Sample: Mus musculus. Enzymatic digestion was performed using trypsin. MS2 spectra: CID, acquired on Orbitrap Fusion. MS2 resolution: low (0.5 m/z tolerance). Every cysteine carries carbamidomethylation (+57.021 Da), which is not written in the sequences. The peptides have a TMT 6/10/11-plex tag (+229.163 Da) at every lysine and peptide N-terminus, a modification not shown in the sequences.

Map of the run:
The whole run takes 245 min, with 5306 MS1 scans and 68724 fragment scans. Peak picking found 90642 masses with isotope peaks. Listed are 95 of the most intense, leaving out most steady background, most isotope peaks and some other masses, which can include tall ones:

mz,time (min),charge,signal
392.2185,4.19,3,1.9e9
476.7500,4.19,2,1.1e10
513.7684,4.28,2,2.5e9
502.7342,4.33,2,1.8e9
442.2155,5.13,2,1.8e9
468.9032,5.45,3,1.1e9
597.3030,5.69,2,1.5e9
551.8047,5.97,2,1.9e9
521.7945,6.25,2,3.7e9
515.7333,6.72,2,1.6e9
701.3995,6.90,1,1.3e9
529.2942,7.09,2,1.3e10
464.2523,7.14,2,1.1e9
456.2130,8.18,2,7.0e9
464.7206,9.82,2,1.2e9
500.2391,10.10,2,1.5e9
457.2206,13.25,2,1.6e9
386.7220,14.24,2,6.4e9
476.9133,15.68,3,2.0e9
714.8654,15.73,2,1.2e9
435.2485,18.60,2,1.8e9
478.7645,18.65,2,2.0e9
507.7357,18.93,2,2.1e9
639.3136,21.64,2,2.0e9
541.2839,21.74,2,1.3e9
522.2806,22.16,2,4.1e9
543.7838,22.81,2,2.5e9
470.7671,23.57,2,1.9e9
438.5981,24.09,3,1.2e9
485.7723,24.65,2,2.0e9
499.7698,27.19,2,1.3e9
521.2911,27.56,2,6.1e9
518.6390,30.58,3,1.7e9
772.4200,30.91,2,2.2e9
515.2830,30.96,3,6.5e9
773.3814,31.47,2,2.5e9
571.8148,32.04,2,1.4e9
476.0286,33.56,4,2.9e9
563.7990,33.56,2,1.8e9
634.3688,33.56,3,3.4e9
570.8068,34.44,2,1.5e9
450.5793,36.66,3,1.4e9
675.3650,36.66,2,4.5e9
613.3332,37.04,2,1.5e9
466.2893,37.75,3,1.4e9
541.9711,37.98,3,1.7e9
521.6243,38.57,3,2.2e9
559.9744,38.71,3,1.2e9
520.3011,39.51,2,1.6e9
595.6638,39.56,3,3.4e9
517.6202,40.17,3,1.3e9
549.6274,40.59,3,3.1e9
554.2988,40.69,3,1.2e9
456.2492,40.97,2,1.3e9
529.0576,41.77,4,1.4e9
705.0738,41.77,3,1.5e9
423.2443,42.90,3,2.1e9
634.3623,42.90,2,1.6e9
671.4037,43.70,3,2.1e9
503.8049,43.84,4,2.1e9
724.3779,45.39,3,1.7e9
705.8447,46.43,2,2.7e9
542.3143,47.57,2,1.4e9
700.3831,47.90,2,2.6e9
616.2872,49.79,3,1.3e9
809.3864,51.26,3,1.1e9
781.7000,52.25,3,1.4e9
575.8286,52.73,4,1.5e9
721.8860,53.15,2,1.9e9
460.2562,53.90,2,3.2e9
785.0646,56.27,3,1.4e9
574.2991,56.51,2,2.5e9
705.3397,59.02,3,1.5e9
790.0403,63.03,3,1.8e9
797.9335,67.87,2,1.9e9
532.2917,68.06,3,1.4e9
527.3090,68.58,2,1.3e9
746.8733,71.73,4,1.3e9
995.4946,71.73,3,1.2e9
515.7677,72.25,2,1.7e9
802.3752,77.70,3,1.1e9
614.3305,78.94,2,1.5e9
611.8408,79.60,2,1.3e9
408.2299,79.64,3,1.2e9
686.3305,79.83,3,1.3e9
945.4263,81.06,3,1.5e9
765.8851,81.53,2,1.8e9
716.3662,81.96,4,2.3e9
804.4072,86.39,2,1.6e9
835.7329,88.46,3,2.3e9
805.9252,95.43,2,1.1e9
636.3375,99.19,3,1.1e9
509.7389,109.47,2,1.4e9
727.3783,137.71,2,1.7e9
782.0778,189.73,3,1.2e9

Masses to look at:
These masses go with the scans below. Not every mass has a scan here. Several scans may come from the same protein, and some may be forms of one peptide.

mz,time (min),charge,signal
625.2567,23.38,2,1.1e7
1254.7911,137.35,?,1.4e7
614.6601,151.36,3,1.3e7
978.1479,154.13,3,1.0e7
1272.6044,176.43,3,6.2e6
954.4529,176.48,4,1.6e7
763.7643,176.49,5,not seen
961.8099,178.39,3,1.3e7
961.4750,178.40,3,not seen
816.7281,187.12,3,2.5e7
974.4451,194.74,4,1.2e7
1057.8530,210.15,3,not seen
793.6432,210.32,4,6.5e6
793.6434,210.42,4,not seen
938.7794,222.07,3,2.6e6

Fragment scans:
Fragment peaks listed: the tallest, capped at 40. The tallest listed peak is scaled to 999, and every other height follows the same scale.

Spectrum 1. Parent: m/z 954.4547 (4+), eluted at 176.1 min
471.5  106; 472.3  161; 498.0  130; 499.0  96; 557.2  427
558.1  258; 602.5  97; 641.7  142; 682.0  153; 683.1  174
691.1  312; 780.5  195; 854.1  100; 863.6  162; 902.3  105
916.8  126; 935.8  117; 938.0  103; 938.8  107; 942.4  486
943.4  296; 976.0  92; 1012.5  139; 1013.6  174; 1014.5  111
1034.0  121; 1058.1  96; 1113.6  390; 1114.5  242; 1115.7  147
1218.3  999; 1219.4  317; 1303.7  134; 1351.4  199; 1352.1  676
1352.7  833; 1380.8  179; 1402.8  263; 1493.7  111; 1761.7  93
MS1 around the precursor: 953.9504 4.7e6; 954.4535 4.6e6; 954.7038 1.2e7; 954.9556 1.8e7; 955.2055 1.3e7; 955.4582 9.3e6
Proposed peptide: GPSPLVTMTPAVPAVTPVDEESS[Phospho]DGEPDQEAVQR [0.40]; GPSPLVTMTPAVPAVTPVDEES[Phospho]SDGEPDQEAVQR [0.35]; GPSPLVTMTPAVPAVT[Phospho]PVDEESSDGEPDQEAVQR [0.15]
These differ only in where the modification sits.
Protein: Serine/threonine-protein kinase SIK3 (Sik3, Q6P4S6)
Marked peaks, assuming the first: 1218.3 is y_22(2+), 1352.1 is y_25(2+), 942.4 is y_8, 1113.6 is b_9, 691.1 is b_12(2+), 943.4 is y_8 isotope, 1114.5 is b_9 isotope, 780.5 is b_6, 1380.8 is b_12, 863.6 is b_7-H2O, 1012.5 is b_8, 1034.0 is y_18(2+), 935.8 is y_16(2+)

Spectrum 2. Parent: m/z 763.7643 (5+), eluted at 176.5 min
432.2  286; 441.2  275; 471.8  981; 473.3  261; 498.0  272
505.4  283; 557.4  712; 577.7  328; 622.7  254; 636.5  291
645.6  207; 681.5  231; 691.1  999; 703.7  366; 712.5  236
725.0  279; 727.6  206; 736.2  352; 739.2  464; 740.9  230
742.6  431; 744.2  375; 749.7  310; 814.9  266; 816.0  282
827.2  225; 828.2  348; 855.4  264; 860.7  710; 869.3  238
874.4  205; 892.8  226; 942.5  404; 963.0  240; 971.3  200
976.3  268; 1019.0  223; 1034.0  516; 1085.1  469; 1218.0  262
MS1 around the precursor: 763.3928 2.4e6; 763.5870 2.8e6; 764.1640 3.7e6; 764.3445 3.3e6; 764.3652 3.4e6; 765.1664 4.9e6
Proposed peptide: GPSPLVTMTPAVPAVTPVDEESS[Phospho]DGEPDQEAVQR [0.20]; GPSPLVTMTPAVPAVTPVDEES[Phospho]SDGEPDQEAVQR [0.15]; GPSPLVTMTPAVPAVT[Phospho]PVDEESSDGEPDQEAVQR [0.15]; GPS[Phospho]PLVTMTPAVPAVTPVDEESSDGEPDQEAVQR [0.05]
These differ only in where the modification sits.
Protein: Serine/threonine-protein kinase SIK3 (Sik3, Q6P4S6), if the peptide is right
Marked peaks, assuming the first: 471.8 is y_8(2+), 1034.0 is y_18(2+), 942.5 is y_8, 744.2 is parent-H3PO4(5+), 1218.0 is y_22(2+), 473.3 is y_4, 681.5 is b_5

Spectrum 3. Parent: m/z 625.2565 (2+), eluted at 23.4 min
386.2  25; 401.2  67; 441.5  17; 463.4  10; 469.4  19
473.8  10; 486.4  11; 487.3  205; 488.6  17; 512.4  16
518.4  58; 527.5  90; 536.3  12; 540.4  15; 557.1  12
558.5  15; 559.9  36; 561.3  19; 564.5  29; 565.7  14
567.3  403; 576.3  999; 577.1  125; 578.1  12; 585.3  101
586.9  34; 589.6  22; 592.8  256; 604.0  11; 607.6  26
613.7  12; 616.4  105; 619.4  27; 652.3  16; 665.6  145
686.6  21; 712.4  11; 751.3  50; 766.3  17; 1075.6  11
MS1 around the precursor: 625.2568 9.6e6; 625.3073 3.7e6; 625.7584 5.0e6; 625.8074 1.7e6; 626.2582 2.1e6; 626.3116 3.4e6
Proposed peptide: S[Phospho]STPS[Phospho]PER [0.45]; SS[Phospho]TPS[Phospho]PER [0.30]; SS[Phospho]T[Phospho]PSPER [0.10]; S[Phospho]ST[Phospho]PSPER [0.10]
These differ only in where the modification sits.
Protein: Intermembrane lipid transfer protein VPS13C (Vps13c, Q8BX70)
Marked peaks, assuming the first: 576.3 is parent-H3PO4(2+), 567.3 is y_5-H3PO4 or b_3-H2O, 487.3 is b_3-H3PO4, 665.6 is y_5, 616.4 is parent-H2O(2+), 585.3 is b_3, 401.2 is y_3, 751.3 is b_5-H3PO4, 386.2 is b_2-H3PO4

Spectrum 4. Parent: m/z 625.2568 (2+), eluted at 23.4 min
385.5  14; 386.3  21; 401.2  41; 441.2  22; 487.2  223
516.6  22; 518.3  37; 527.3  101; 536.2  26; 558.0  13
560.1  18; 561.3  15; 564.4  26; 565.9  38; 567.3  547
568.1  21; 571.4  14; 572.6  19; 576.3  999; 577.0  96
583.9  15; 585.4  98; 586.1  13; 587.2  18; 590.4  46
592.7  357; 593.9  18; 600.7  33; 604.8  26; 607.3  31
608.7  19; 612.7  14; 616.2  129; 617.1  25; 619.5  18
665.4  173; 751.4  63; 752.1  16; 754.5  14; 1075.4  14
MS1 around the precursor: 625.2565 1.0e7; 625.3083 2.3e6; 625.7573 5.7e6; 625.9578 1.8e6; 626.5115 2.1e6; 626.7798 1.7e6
Proposed peptide: S[Phospho]STPS[Phospho]PER [0.40]; SST[Phospho]PS[Phospho]PER [0.30]; SS[Phospho]TPS[Phospho]PER [0.25]
These differ only in where the modification sits.
Protein: Intermembrane lipid transfer protein VPS13C (Vps13c, Q8BX70)
Marked peaks, assuming the first: 576.3 is parent-H3PO4(2+), 567.3 is y_5-H3PO4 or b_3-H2O, 487.2 is b_3-H3PO4, 665.4 is y_5, 616.2 is parent-H2O(2+), 585.4 is b_3, 751.4 is b_5-H3PO4, 401.2 is y_3, 386.3 is b_2-H3PO4

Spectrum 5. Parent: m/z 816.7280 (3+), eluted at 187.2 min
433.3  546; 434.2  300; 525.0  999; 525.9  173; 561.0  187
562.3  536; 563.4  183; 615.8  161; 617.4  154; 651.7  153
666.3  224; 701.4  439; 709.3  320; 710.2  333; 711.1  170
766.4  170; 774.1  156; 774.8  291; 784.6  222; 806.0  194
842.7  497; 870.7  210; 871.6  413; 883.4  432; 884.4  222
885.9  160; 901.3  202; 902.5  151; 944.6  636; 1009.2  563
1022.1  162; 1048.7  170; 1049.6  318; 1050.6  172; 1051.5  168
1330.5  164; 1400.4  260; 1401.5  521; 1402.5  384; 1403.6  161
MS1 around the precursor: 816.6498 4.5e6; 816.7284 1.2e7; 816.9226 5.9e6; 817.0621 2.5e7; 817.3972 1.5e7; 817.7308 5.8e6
Proposed peptide: TWCGS[Phospho]PPYAAPELFEGK [0.70]; T[Phospho]WCGSPPYAAPELFEGK [0.20]
These differ only in where the modification sits.
Protein: Serine/threonine-protein kinase SIK3 (Sik3, Q6P4S6)
Marked peaks, assuming the first: 525.0 is y_7(2+), 433.3 is y_2, 562.3 is y_3, 883.4 is b_5-H2O, 709.3 is y_4, 774.8 is y_12(2+), 1400.4 is b_10, 884.4 is b_5-H2O isotope, 870.7 is b_13(2+), 901.3 is b_5, 563.4 is y_3 isotope, 1048.7 is y_7, 651.7 is b_10-H3PO4(2+)

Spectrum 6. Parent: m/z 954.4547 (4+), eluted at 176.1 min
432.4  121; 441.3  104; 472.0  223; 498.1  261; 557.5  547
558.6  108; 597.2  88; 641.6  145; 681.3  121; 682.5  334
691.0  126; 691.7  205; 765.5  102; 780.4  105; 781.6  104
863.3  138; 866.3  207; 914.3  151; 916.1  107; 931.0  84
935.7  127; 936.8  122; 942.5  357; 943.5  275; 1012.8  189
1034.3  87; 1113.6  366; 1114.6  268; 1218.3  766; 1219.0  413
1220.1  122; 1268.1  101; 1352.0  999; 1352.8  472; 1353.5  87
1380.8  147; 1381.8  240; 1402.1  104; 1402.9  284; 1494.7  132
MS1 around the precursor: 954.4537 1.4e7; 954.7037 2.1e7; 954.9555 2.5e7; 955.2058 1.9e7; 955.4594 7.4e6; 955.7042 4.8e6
Proposed peptide: GPSPLVTMTPAVPAVT[Phospho]PVDEESSDGEPDQEAVQR [0.25]; GPSPLVTMTPAVPAVTPVDEESS[Phospho]DGEPDQEAVQR [0.20]; GPSPLVTMTPAVPAVTPVDEES[Phospho]SDGEPDQEAVQR [0.15]
These differ only in where the modification sits.
Protein: Serine/threonine-protein kinase SIK3 (Sik3, Q6P4S6), if the peptide is right
Marked peaks, assuming the first: 1352.0 is y_25(2+), 1218.3 is y_22(2+), 557.5 is b_9(2+), 1219.0 is y_23-H3PO4(2+), 1113.6 is b_9, 942.5 is y_8, 943.5 is y_8 isotope, 1114.6 is b_9 isotope, 472.0 is y_8(2+), 1380.8 is b_12, 641.6 is b_11(2+), 691.0 is b_12(2+), 681.3 is b_5, 780.4 is b_6, 441.3 is b_7(2+), 1402.1 is y_26(2+)

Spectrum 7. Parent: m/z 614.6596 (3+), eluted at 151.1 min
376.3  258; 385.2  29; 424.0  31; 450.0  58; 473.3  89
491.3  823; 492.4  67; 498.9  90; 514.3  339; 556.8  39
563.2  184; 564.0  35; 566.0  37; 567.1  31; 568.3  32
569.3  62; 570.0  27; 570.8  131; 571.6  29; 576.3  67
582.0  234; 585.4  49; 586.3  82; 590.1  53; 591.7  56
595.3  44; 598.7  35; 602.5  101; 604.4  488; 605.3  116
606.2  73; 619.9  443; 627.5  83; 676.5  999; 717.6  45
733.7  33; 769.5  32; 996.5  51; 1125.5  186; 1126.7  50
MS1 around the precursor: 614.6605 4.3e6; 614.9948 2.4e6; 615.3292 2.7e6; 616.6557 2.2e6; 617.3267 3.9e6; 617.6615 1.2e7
Proposed peptide: T[Phospho]ANASLEEIIDK [0.50]; TANAS[Phospho]LEEIIDK [0.50]
These differ only in where the modification sits.
Protein: Intermembrane lipid transfer protein VPS13C (Vps13c, Q8BX70)
Marked peaks, assuming the first: 676.5 is b_10(2+), 491.3 is y_2, 604.4 is y_3, 619.9 is b_9(2+), 514.3 is b_8-H3PO4(2+), 376.3 is y_1, 582.0 is parent-H3PO4(3+), 1125.5 is b_8, 563.2 is b_8(2+), 570.8 is b_9-H3PO4(2+), 605.3 is y_3 isotope, 498.9 is b_7(2+), 473.3 is y_2-H2O, 627.5 is b_10-H3PO4(2+), 586.3 is y_3-H2O, 492.4 is y_2 isotope, 569.3 is b_4-H3PO4, 996.5 is b_7, 1126.7 is b_8 isotope, 717.6 is y_4, 769.5 is b_6-H3PO4, 568.3 is a_3, 424.0 is y_5(2+), 385.2 is b_6-H3PO4(2+)

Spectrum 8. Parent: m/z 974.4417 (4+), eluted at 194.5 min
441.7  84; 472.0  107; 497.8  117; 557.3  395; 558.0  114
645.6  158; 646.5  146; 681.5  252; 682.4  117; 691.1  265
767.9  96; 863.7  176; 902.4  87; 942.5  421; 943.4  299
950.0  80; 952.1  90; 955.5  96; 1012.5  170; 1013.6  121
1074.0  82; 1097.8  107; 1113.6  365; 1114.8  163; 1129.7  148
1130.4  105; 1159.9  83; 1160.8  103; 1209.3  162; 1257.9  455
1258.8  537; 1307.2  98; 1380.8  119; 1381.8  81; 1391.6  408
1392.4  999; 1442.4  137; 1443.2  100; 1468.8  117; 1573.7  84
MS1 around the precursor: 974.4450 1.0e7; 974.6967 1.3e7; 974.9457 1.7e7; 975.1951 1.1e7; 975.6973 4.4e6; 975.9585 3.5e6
Proposed peptide: GPSPLVTMTPAVPAVT[Phospho]PVDEESS[Phospho]DGEPDQEAVQR [0.25]; GPSPLVTMTPAVPAVT[Phospho]PVDEES[Phospho]SDGEPDQEAVQR [0.20]; GPSPLVTMTPAVPAVTPVDEES[Phospho]S[Phospho]DGEPDQEAVQR [0.15]
These differ only in where the modification sits.
Protein: Serine/threonine-protein kinase SIK3 (Sik3, Q6P4S6), if the peptide is right
Marked peaks, assuming the first: 1258.8 is y_23-H3PO4(2+), 1257.9 is y_22(2+), 942.5 is y_8, 1391.6 is y_25(2+), 557.3 is b_9(2+), 1113.6 is b_9, 943.4 is y_8 isotope, 691.1 is b_12(2+), 681.5 is b_5, 1012.5 is b_8, 1114.8 is b_9 isotope, 1209.3 is y_22-H3PO4(2+) or y_21(2+), 1442.4 is y_26(2+), 1013.6 is b_8 isotope, 1380.8 is b_12, 682.4 is b_5 isotope, 1160.8 is y_21-H3PO4(2+), 1381.8 is b_12 isotope, 950.0 is parent-H3PO4(4+)

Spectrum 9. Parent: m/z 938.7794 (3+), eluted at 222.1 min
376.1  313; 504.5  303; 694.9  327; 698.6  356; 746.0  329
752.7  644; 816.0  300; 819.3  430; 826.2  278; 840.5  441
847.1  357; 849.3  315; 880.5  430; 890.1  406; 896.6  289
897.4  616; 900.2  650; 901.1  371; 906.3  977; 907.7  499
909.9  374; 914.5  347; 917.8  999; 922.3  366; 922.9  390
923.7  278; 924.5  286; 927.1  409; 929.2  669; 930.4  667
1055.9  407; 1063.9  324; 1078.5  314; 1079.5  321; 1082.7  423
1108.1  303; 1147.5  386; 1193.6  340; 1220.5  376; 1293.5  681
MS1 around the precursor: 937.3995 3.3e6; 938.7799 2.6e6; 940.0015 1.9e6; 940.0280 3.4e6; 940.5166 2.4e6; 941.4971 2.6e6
Proposed peptide: SASS[Phospho]S[Phospho]EELINTLNFLDEAQK [0.20]; SAS[Phospho]S[Phospho]SEELINTLNFLDEAQK [0.20]; SAS[Phospho]SS[Phospho]EELINTLNFLDEAQK [0.20]; S[Phospho]ASS[Phospho]SEELINTLNFLDEAQK [0.05]
These differ only in where the modification sits.
Protein: EH domain-binding protein 1 (Ehbp1, Q69ZW3), if the peptide is right
Marked peaks, assuming the first: 906.3 is parent-H3PO4(3+), 1293.5 is b_9, 819.3 is y_5, 1055.9 is b_16(2+), 1220.5 is b_19(2+), 1193.6 is y_8, 746.0 is b_11-H2O(2+), 1079.5 is y_7, 376.1 is y_1, 504.5 is y_2

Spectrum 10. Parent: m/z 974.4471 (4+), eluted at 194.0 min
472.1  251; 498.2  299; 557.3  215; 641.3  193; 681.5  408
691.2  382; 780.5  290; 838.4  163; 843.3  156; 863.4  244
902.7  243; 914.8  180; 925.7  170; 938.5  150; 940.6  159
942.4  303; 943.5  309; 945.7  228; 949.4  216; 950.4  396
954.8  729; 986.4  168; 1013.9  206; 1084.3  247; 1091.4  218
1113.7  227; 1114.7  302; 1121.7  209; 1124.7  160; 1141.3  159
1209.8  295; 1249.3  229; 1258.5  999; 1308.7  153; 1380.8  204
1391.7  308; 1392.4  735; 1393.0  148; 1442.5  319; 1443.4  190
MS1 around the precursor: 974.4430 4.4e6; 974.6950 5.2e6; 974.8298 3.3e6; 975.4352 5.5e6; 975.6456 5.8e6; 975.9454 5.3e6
Proposed peptide: GPSPLVTMTPAVPAVT[Phospho]PVDEESS[Phospho]DGEPDQEAVQR [0.45]; GPSPLVTMTPAVPAVT[Phospho]PVDEES[Phospho]SDGEPDQEAVQR [0.35]; GPSPLVTMTPAVPAVTPVDEES[Phospho]S[Phospho]DGEPDQEAVQR [0.10]
These differ only in where the modification sits.
Protein: Serine/threonine-protein kinase SIK3 (Sik3, Q6P4S6)
Marked peaks, assuming the first: 954.8 is b_17-H2O(2+), 681.5 is b_5, 950.4 is parent-H3PO4(4+), 691.2 is b_12(2+), 1442.5 is y_26(2+), 1391.7 is y_25(2+), 942.4 is y_8, 1209.8 is y_21(2+), 780.5 is b_6, 472.1 is y_8(2+), 1113.7 is b_9, 1380.8 is b_12, 914.8 is b_17-H3PO4(2+), 1124.7 is y_19(2+)

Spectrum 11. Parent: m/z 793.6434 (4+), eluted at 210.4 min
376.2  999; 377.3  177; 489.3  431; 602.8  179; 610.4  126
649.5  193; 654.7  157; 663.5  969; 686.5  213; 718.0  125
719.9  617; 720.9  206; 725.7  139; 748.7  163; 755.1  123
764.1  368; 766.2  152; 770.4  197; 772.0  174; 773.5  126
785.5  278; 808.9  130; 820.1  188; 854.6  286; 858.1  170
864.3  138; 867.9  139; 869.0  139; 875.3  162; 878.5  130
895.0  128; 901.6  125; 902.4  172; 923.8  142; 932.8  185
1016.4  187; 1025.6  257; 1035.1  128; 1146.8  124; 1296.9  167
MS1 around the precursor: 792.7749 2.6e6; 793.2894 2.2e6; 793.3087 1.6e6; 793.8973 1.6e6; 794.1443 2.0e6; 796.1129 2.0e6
Proposed peptide: ITEIVNQLNALSS[Phospho]LDEDQDDCIK [0.55]; ITEIVNQLNALS[Phospho]SLDEDQDDCIK [0.30]
These differ only in where the modification sits.
Protein: EH domain-binding protein 1 (Ehbp1, Q69ZW3)
Marked peaks, assuming the first: 376.2 is y_1, 663.5 is b_10(2+), 719.9 is b_11(2+), 489.3 is y_2, 854.6 is b_14-H3PO4(2+), 785.5 is b_5, 1025.6 is b_16(2+), 686.5 is b_4, 649.5 is y_3, 1016.4 is y_15(2+) or b_16-H2O(2+), 377.3 is y_1 isotope, 923.8 is y_13(2+)

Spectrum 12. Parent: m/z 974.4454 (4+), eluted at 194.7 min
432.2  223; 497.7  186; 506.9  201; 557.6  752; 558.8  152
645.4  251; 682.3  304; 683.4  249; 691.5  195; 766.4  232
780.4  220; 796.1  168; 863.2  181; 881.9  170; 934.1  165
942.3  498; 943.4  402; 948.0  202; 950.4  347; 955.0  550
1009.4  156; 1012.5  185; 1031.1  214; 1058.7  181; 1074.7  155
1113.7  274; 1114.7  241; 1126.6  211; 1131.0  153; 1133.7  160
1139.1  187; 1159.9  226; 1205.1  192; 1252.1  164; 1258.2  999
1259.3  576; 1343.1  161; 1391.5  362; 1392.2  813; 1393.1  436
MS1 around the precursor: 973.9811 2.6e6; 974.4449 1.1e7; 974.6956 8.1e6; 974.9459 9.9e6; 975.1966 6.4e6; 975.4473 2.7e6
Proposed peptide: GPSPLVTMTPAVPAVT[Phospho]PVDEESS[Phospho]DGEPDQEAVQR [0.20]; GPSPLVTMTPAVPAVT[Phospho]PVDEES[Phospho]SDGEPDQEAVQR [0.15]; GPSPLVTMT[Phospho]PAVPAVT[Phospho]PVDEESSDGEPDQEAVQR [0.10]; GPSPLVTMTPAVPAVTPVDEES[Phospho]S[Phospho]DGEPDQEAVQR [0.05]
These differ only in where the modification sits.
Protein: Serine/threonine-protein kinase SIK3 (Sik3, Q6P4S6), if the peptide is right
Marked peaks, assuming the first: 1258.2 is y_22(2+), 942.3 is y_8, 1391.5 is y_25(2+), 950.4 is parent-H3PO4(4+), 1113.7 is b_9, 1114.7 is b_9 isotope, 780.4 is b_6, 506.9 is b_8(2+), 1012.5 is b_8, 1343.1 is y_24(2+)

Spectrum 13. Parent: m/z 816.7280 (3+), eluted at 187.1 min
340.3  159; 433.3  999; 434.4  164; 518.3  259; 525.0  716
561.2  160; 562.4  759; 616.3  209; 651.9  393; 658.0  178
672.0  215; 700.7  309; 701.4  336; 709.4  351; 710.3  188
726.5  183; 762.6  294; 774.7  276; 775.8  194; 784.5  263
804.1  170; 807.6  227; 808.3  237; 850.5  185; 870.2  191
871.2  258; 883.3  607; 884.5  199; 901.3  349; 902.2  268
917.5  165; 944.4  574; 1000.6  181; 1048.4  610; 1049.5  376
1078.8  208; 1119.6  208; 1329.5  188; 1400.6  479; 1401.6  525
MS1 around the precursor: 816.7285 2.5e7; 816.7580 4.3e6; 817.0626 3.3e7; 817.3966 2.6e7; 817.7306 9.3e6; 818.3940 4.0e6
Proposed peptide: TWCGS[Phospho]PPYAAPELFEGK [0.75]; T[Phospho]WCGSPPYAAPELFEGK [0.15]
These differ only in where the modification sits.
Protein: Serine/threonine-protein kinase SIK3 (Sik3, Q6P4S6)
Marked peaks, assuming the first: 433.3 is y_2, 562.4 is y_3, 525.0 is y_7(2+), 1048.4 is y_7, 883.3 is b_5-H2O, 1401.6 is b_10 isotope, 1400.6 is b_10, 651.9 is b_10-H3PO4(2+), 1049.5 is y_7 isotope, 709.4 is y_4, 901.3 is b_5, 700.7 is b_10(2+), 774.7 is y_12(2+), 784.5 is parent-H3PO4(3+), 616.3 is b_9-H3PO4(2+), 1119.6 is y_8, 870.2 is b_13(2+), 1329.5 is b_9, 710.3 is y_4 isotope, 917.5 is y_15-H3PO4(2+), 434.4 is y_2 isotope

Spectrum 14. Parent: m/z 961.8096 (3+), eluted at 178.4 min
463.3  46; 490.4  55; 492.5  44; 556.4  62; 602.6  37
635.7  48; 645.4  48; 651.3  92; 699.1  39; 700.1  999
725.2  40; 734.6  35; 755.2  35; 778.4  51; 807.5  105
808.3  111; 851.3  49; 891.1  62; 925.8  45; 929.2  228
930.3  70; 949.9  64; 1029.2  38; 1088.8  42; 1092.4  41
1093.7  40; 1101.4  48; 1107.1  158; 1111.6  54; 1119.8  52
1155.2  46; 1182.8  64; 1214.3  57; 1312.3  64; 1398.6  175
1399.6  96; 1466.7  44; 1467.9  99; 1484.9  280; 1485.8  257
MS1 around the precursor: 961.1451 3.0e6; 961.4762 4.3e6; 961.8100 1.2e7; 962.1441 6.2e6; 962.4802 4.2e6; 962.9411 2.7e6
Proposed peptide: ILLENLGEASSQPS[Phospho]PTQYAQEAAR at M+1 [0.75]; ILLENLGEASSQPSPT[Phospho]QYAQEAAR at M+1 [0.10]; ILLENLGEASSQPSPTQY[Phospho]AQEAAR at M+1 [0.05]
These differ only in where the modification sits.
Protein: Intermembrane lipid transfer protein VPS13C (Vps13c, Q8BX70)
Marked peaks, assuming the first: 700.1 is y_12(2+), 1484.9 is b_12, 1485.8 is b_12 isotope, 929.2 is parent-H3PO4(3+), 1398.6 is y_12, 808.3 is y_7, 807.5 is y_14(2+), 1399.6 is y_12 isotope, 651.3 is y_11(2+) or y_12-H3PO4(2+), 1182.8 is b_9, 1214.3 is y_22(2+), 1111.6 is b_8, 1119.8 is b_18(2+), 645.4 is y_6, 1155.2 is b_19(2+), 1466.7 is b_12-H2O, 1029.2 is b_17-H2O(2+), 602.6 is y_11-H3PO4(2+)

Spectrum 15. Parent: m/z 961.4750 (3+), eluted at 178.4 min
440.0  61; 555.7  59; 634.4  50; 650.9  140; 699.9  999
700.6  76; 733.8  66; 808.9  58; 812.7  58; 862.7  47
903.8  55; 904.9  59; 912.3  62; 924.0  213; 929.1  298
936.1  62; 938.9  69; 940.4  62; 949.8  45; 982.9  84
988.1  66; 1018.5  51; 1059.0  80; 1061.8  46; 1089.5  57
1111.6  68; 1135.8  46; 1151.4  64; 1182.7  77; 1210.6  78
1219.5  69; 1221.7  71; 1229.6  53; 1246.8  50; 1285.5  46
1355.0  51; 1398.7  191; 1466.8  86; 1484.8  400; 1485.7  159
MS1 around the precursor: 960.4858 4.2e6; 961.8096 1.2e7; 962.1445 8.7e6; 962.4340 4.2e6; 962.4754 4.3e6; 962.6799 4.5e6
Proposed peptide: ILLENLGEASSQPS[Phospho]PTQYAQEAAR [0.75]; ILLENLGEASSQPSPT[Phospho]QYAQEAAR [0.10]; ILLENLGEASSQPSPTQY[Phospho]AQEAAR [0.05]
These differ only in where the modification sits.
Protein: Intermembrane lipid transfer protein VPS13C (Vps13c, Q8BX70)
Marked peaks, assuming the first: 699.9 is y_12(2+), 1484.8 is b_12, 929.1 is parent-H3PO4(3+), 924.0 is b_15(2+), 1398.7 is y_12, 1485.7 is b_12 isotope, 650.9 is y_12-H3PO4(2+), 1466.8 is b_12-H2O, 982.9 is b_7, 1182.7 is b_9, 1221.7 is y_23-H3PO4(2+), 1111.6 is b_8, 812.7 is b_5

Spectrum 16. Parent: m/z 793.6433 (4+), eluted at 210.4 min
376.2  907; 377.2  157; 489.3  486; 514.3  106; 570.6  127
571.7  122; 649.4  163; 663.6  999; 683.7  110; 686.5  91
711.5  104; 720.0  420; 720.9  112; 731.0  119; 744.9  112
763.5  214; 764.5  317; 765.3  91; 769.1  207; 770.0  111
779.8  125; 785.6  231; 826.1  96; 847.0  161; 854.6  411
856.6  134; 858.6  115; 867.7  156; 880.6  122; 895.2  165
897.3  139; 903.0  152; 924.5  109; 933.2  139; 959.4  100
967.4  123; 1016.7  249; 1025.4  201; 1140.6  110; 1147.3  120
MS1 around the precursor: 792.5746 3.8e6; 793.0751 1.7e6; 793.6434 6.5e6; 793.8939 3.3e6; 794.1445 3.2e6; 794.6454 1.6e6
Proposed peptide: ITEIVNQLNALSS[Phospho]LDEDQDDCIK [0.70]; ITEIVNQLNALS[Phospho]SLDEDQDDCIK [0.20]
These differ only in where the modification sits.
Protein: EH domain-binding protein 1 (Ehbp1, Q69ZW3)
Marked peaks, assuming the first: 663.6 is b_10(2+), 376.2 is y_1, 489.3 is y_2, 720.0 is b_11(2+), 854.6 is b_14-H3PO4(2+), 764.5 is y_4, 1016.7 is y_15(2+) or b_16-H2O(2+), 785.6 is b_5, 763.5 is b_12(2+), 1025.4 is b_16(2+), 649.4 is y_3, 847.0 is b_13(2+), 377.2 is y_1 isotope, 1147.3 is b_18(2+), 1140.6 is b_8, 959.4 is y_14(2+), 686.5 is b_4

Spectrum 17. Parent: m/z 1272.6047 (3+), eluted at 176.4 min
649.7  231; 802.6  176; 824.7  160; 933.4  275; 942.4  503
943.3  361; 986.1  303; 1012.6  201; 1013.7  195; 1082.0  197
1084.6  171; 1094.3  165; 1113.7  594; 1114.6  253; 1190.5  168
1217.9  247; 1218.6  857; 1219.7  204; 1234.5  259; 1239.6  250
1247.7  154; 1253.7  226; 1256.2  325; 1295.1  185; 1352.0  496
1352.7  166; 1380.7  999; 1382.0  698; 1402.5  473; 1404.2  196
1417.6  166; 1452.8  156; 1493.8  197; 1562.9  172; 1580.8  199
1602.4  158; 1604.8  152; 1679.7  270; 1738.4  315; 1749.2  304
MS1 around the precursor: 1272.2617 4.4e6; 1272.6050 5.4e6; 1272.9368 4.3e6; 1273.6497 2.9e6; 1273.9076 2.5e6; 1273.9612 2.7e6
Proposed peptide: GPSPLVTMTPAVPAVT[Phospho]PVDEESSDGEPDQEAVQR at M+1 [0.40]; GPSPLVTMTPAVPAVTPVDEES[Phospho]SDGEPDQEAVQR at M+1 [0.10]; GPSPLVTMTPAVPAVTPVDEESS[Phospho]DGEPDQEAVQR at M+1 [0.10]
These differ only in where the modification sits.
Protein: Serine/threonine-protein kinase SIK3 (Sik3, Q6P4S6), if the peptide is right
Marked peaks, assuming the first: 1380.7 is b_12, 1113.7 is b_9, 942.4 is y_8, 1352.0 is y_25(2+), 1402.5 is y_26(2+), 943.3 is y_8 isotope, 1114.6 is b_9 isotope, 1239.6 is parent-H3PO4(3+), 1217.9 is y_22(2+), 1253.7 is a_11, 1012.6 is b_8, 1295.1 is b_24-H3PO4(2+), 1084.6 is y_19(2+), 1190.5 is b_21-H2O(2+), 1352.7 is a_12, 1417.6 is y_13, 824.7 is b_15(2+)

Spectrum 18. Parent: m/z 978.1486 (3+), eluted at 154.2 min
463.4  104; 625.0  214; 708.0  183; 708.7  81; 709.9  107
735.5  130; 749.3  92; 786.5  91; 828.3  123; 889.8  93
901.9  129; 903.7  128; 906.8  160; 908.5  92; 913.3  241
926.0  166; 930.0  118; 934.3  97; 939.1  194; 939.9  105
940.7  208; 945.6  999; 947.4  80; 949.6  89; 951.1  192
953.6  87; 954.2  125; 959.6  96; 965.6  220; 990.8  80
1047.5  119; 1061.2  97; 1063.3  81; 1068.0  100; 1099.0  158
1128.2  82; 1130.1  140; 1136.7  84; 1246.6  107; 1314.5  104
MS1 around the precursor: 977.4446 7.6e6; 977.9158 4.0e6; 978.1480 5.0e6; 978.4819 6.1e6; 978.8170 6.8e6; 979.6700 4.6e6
Proposed peptide: unassigned

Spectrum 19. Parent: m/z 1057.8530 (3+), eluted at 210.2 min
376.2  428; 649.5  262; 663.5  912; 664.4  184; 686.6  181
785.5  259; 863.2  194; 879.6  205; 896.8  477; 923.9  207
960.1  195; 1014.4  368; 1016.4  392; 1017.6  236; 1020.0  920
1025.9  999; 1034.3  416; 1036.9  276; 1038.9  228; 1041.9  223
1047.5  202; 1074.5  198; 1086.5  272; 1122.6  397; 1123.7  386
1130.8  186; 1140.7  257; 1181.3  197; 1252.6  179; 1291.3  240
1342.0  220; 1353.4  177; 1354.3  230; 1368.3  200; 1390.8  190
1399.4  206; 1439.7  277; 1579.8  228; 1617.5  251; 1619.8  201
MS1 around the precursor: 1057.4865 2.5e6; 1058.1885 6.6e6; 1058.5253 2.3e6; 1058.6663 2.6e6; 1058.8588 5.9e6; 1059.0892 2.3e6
Proposed peptide: ITEIVNQLNALS[Phospho]SLDEDQDDCIK [0.45]; ITEIVNQLNALSS[Phospho]LDEDQDDCIK [0.40]
These differ only in where the modification sits.
Protein: EH domain-binding protein 1 (Ehbp1, Q69ZW3)
Marked peaks, assuming the first: 663.5 is b_10(2+), 376.2 is y_1, 1034.3 is b_17-H3PO4(2+), 1122.6 is y_7, 1016.4 is y_15(2+), 649.5 is y_3, 785.5 is b_5, 1140.7 is b_8, 1291.3 is y_20-H2O(2+), 1342.0 is b_21(2+), 923.9 is y_13(2+), 879.6 is y_5, 686.6 is b_4

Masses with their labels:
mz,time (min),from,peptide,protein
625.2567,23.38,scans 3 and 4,S[Phospho]STPS[Phospho]PER (site uncertain),Vps13c
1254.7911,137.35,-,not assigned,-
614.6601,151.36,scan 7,T[Phospho]ANASLEEIIDK (site uncertain),Vps13c
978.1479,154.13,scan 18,not assigned,-
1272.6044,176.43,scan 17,GPSPLVTMTPAVPAVT[Phospho]PVDEESSDGEPDQEAVQR at M+1 (only a guess),"Sik3, if the peptide is right"
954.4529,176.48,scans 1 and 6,GPSPLVTMTPAVPAVTPVDEESS[Phospho]DGEPDQEAVQR (site uncertain),Sik3
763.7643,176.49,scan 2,GPSPLVTMTPAVPAVTPVDEESS[Phospho]DGEPDQEAVQR (only a guess),"Sik3, if the peptide is right"
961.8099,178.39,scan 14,ILLENLGEASSQPS[Phospho]PTQYAQEAAR at M+1 (site uncertain),Vps13c
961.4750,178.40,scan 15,ILLENLGEASSQPS[Phospho]PTQYAQEAAR (site uncertain),Vps13c
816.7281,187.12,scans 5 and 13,TWCGS[Phospho]PPYAAPELFEGK (site uncertain),Sik3
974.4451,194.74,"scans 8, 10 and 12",GPSPLVTMTPAVPAVT[Phospho]PVDEESS[Phospho]DGEPDQEAVQR (site uncertain),Sik3
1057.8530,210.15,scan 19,ITEIVNQLNALS[Phospho]SLDEDQDDCIK (site uncertain),Ehbp1
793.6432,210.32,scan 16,ITEIVNQLNALSS[Phospho]LDEDQDDCIK (site uncertain),Ehbp1
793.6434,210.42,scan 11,ITEIVNQLNALSS[Phospho]LDEDQDDCIK (site uncertain),Ehbp1
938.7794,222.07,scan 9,SASS[Phospho]S[Phospho]EELINTLNFLDEAQK (only a guess),"Ehbp1, if the peptide is right"

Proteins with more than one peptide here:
- Scans 1, 5, 10 and 13: 2 peptides of Serine/threonine-protein kinase SIK3 (Sik3, Q6P4S6). These scans cover residues 221-237 and 570-603 of its 1369 residues. Scans 2, 6, 8, 12 and 17 may belong here too.
- Scans 3, 4, 7, 14 and 15: 3 peptides of Intermembrane lipid transfer protein VPS13C (Vps13c, Q8BX70). These scans cover residues 732-743, 837-844 and 1878-1901 of its 3748 residues.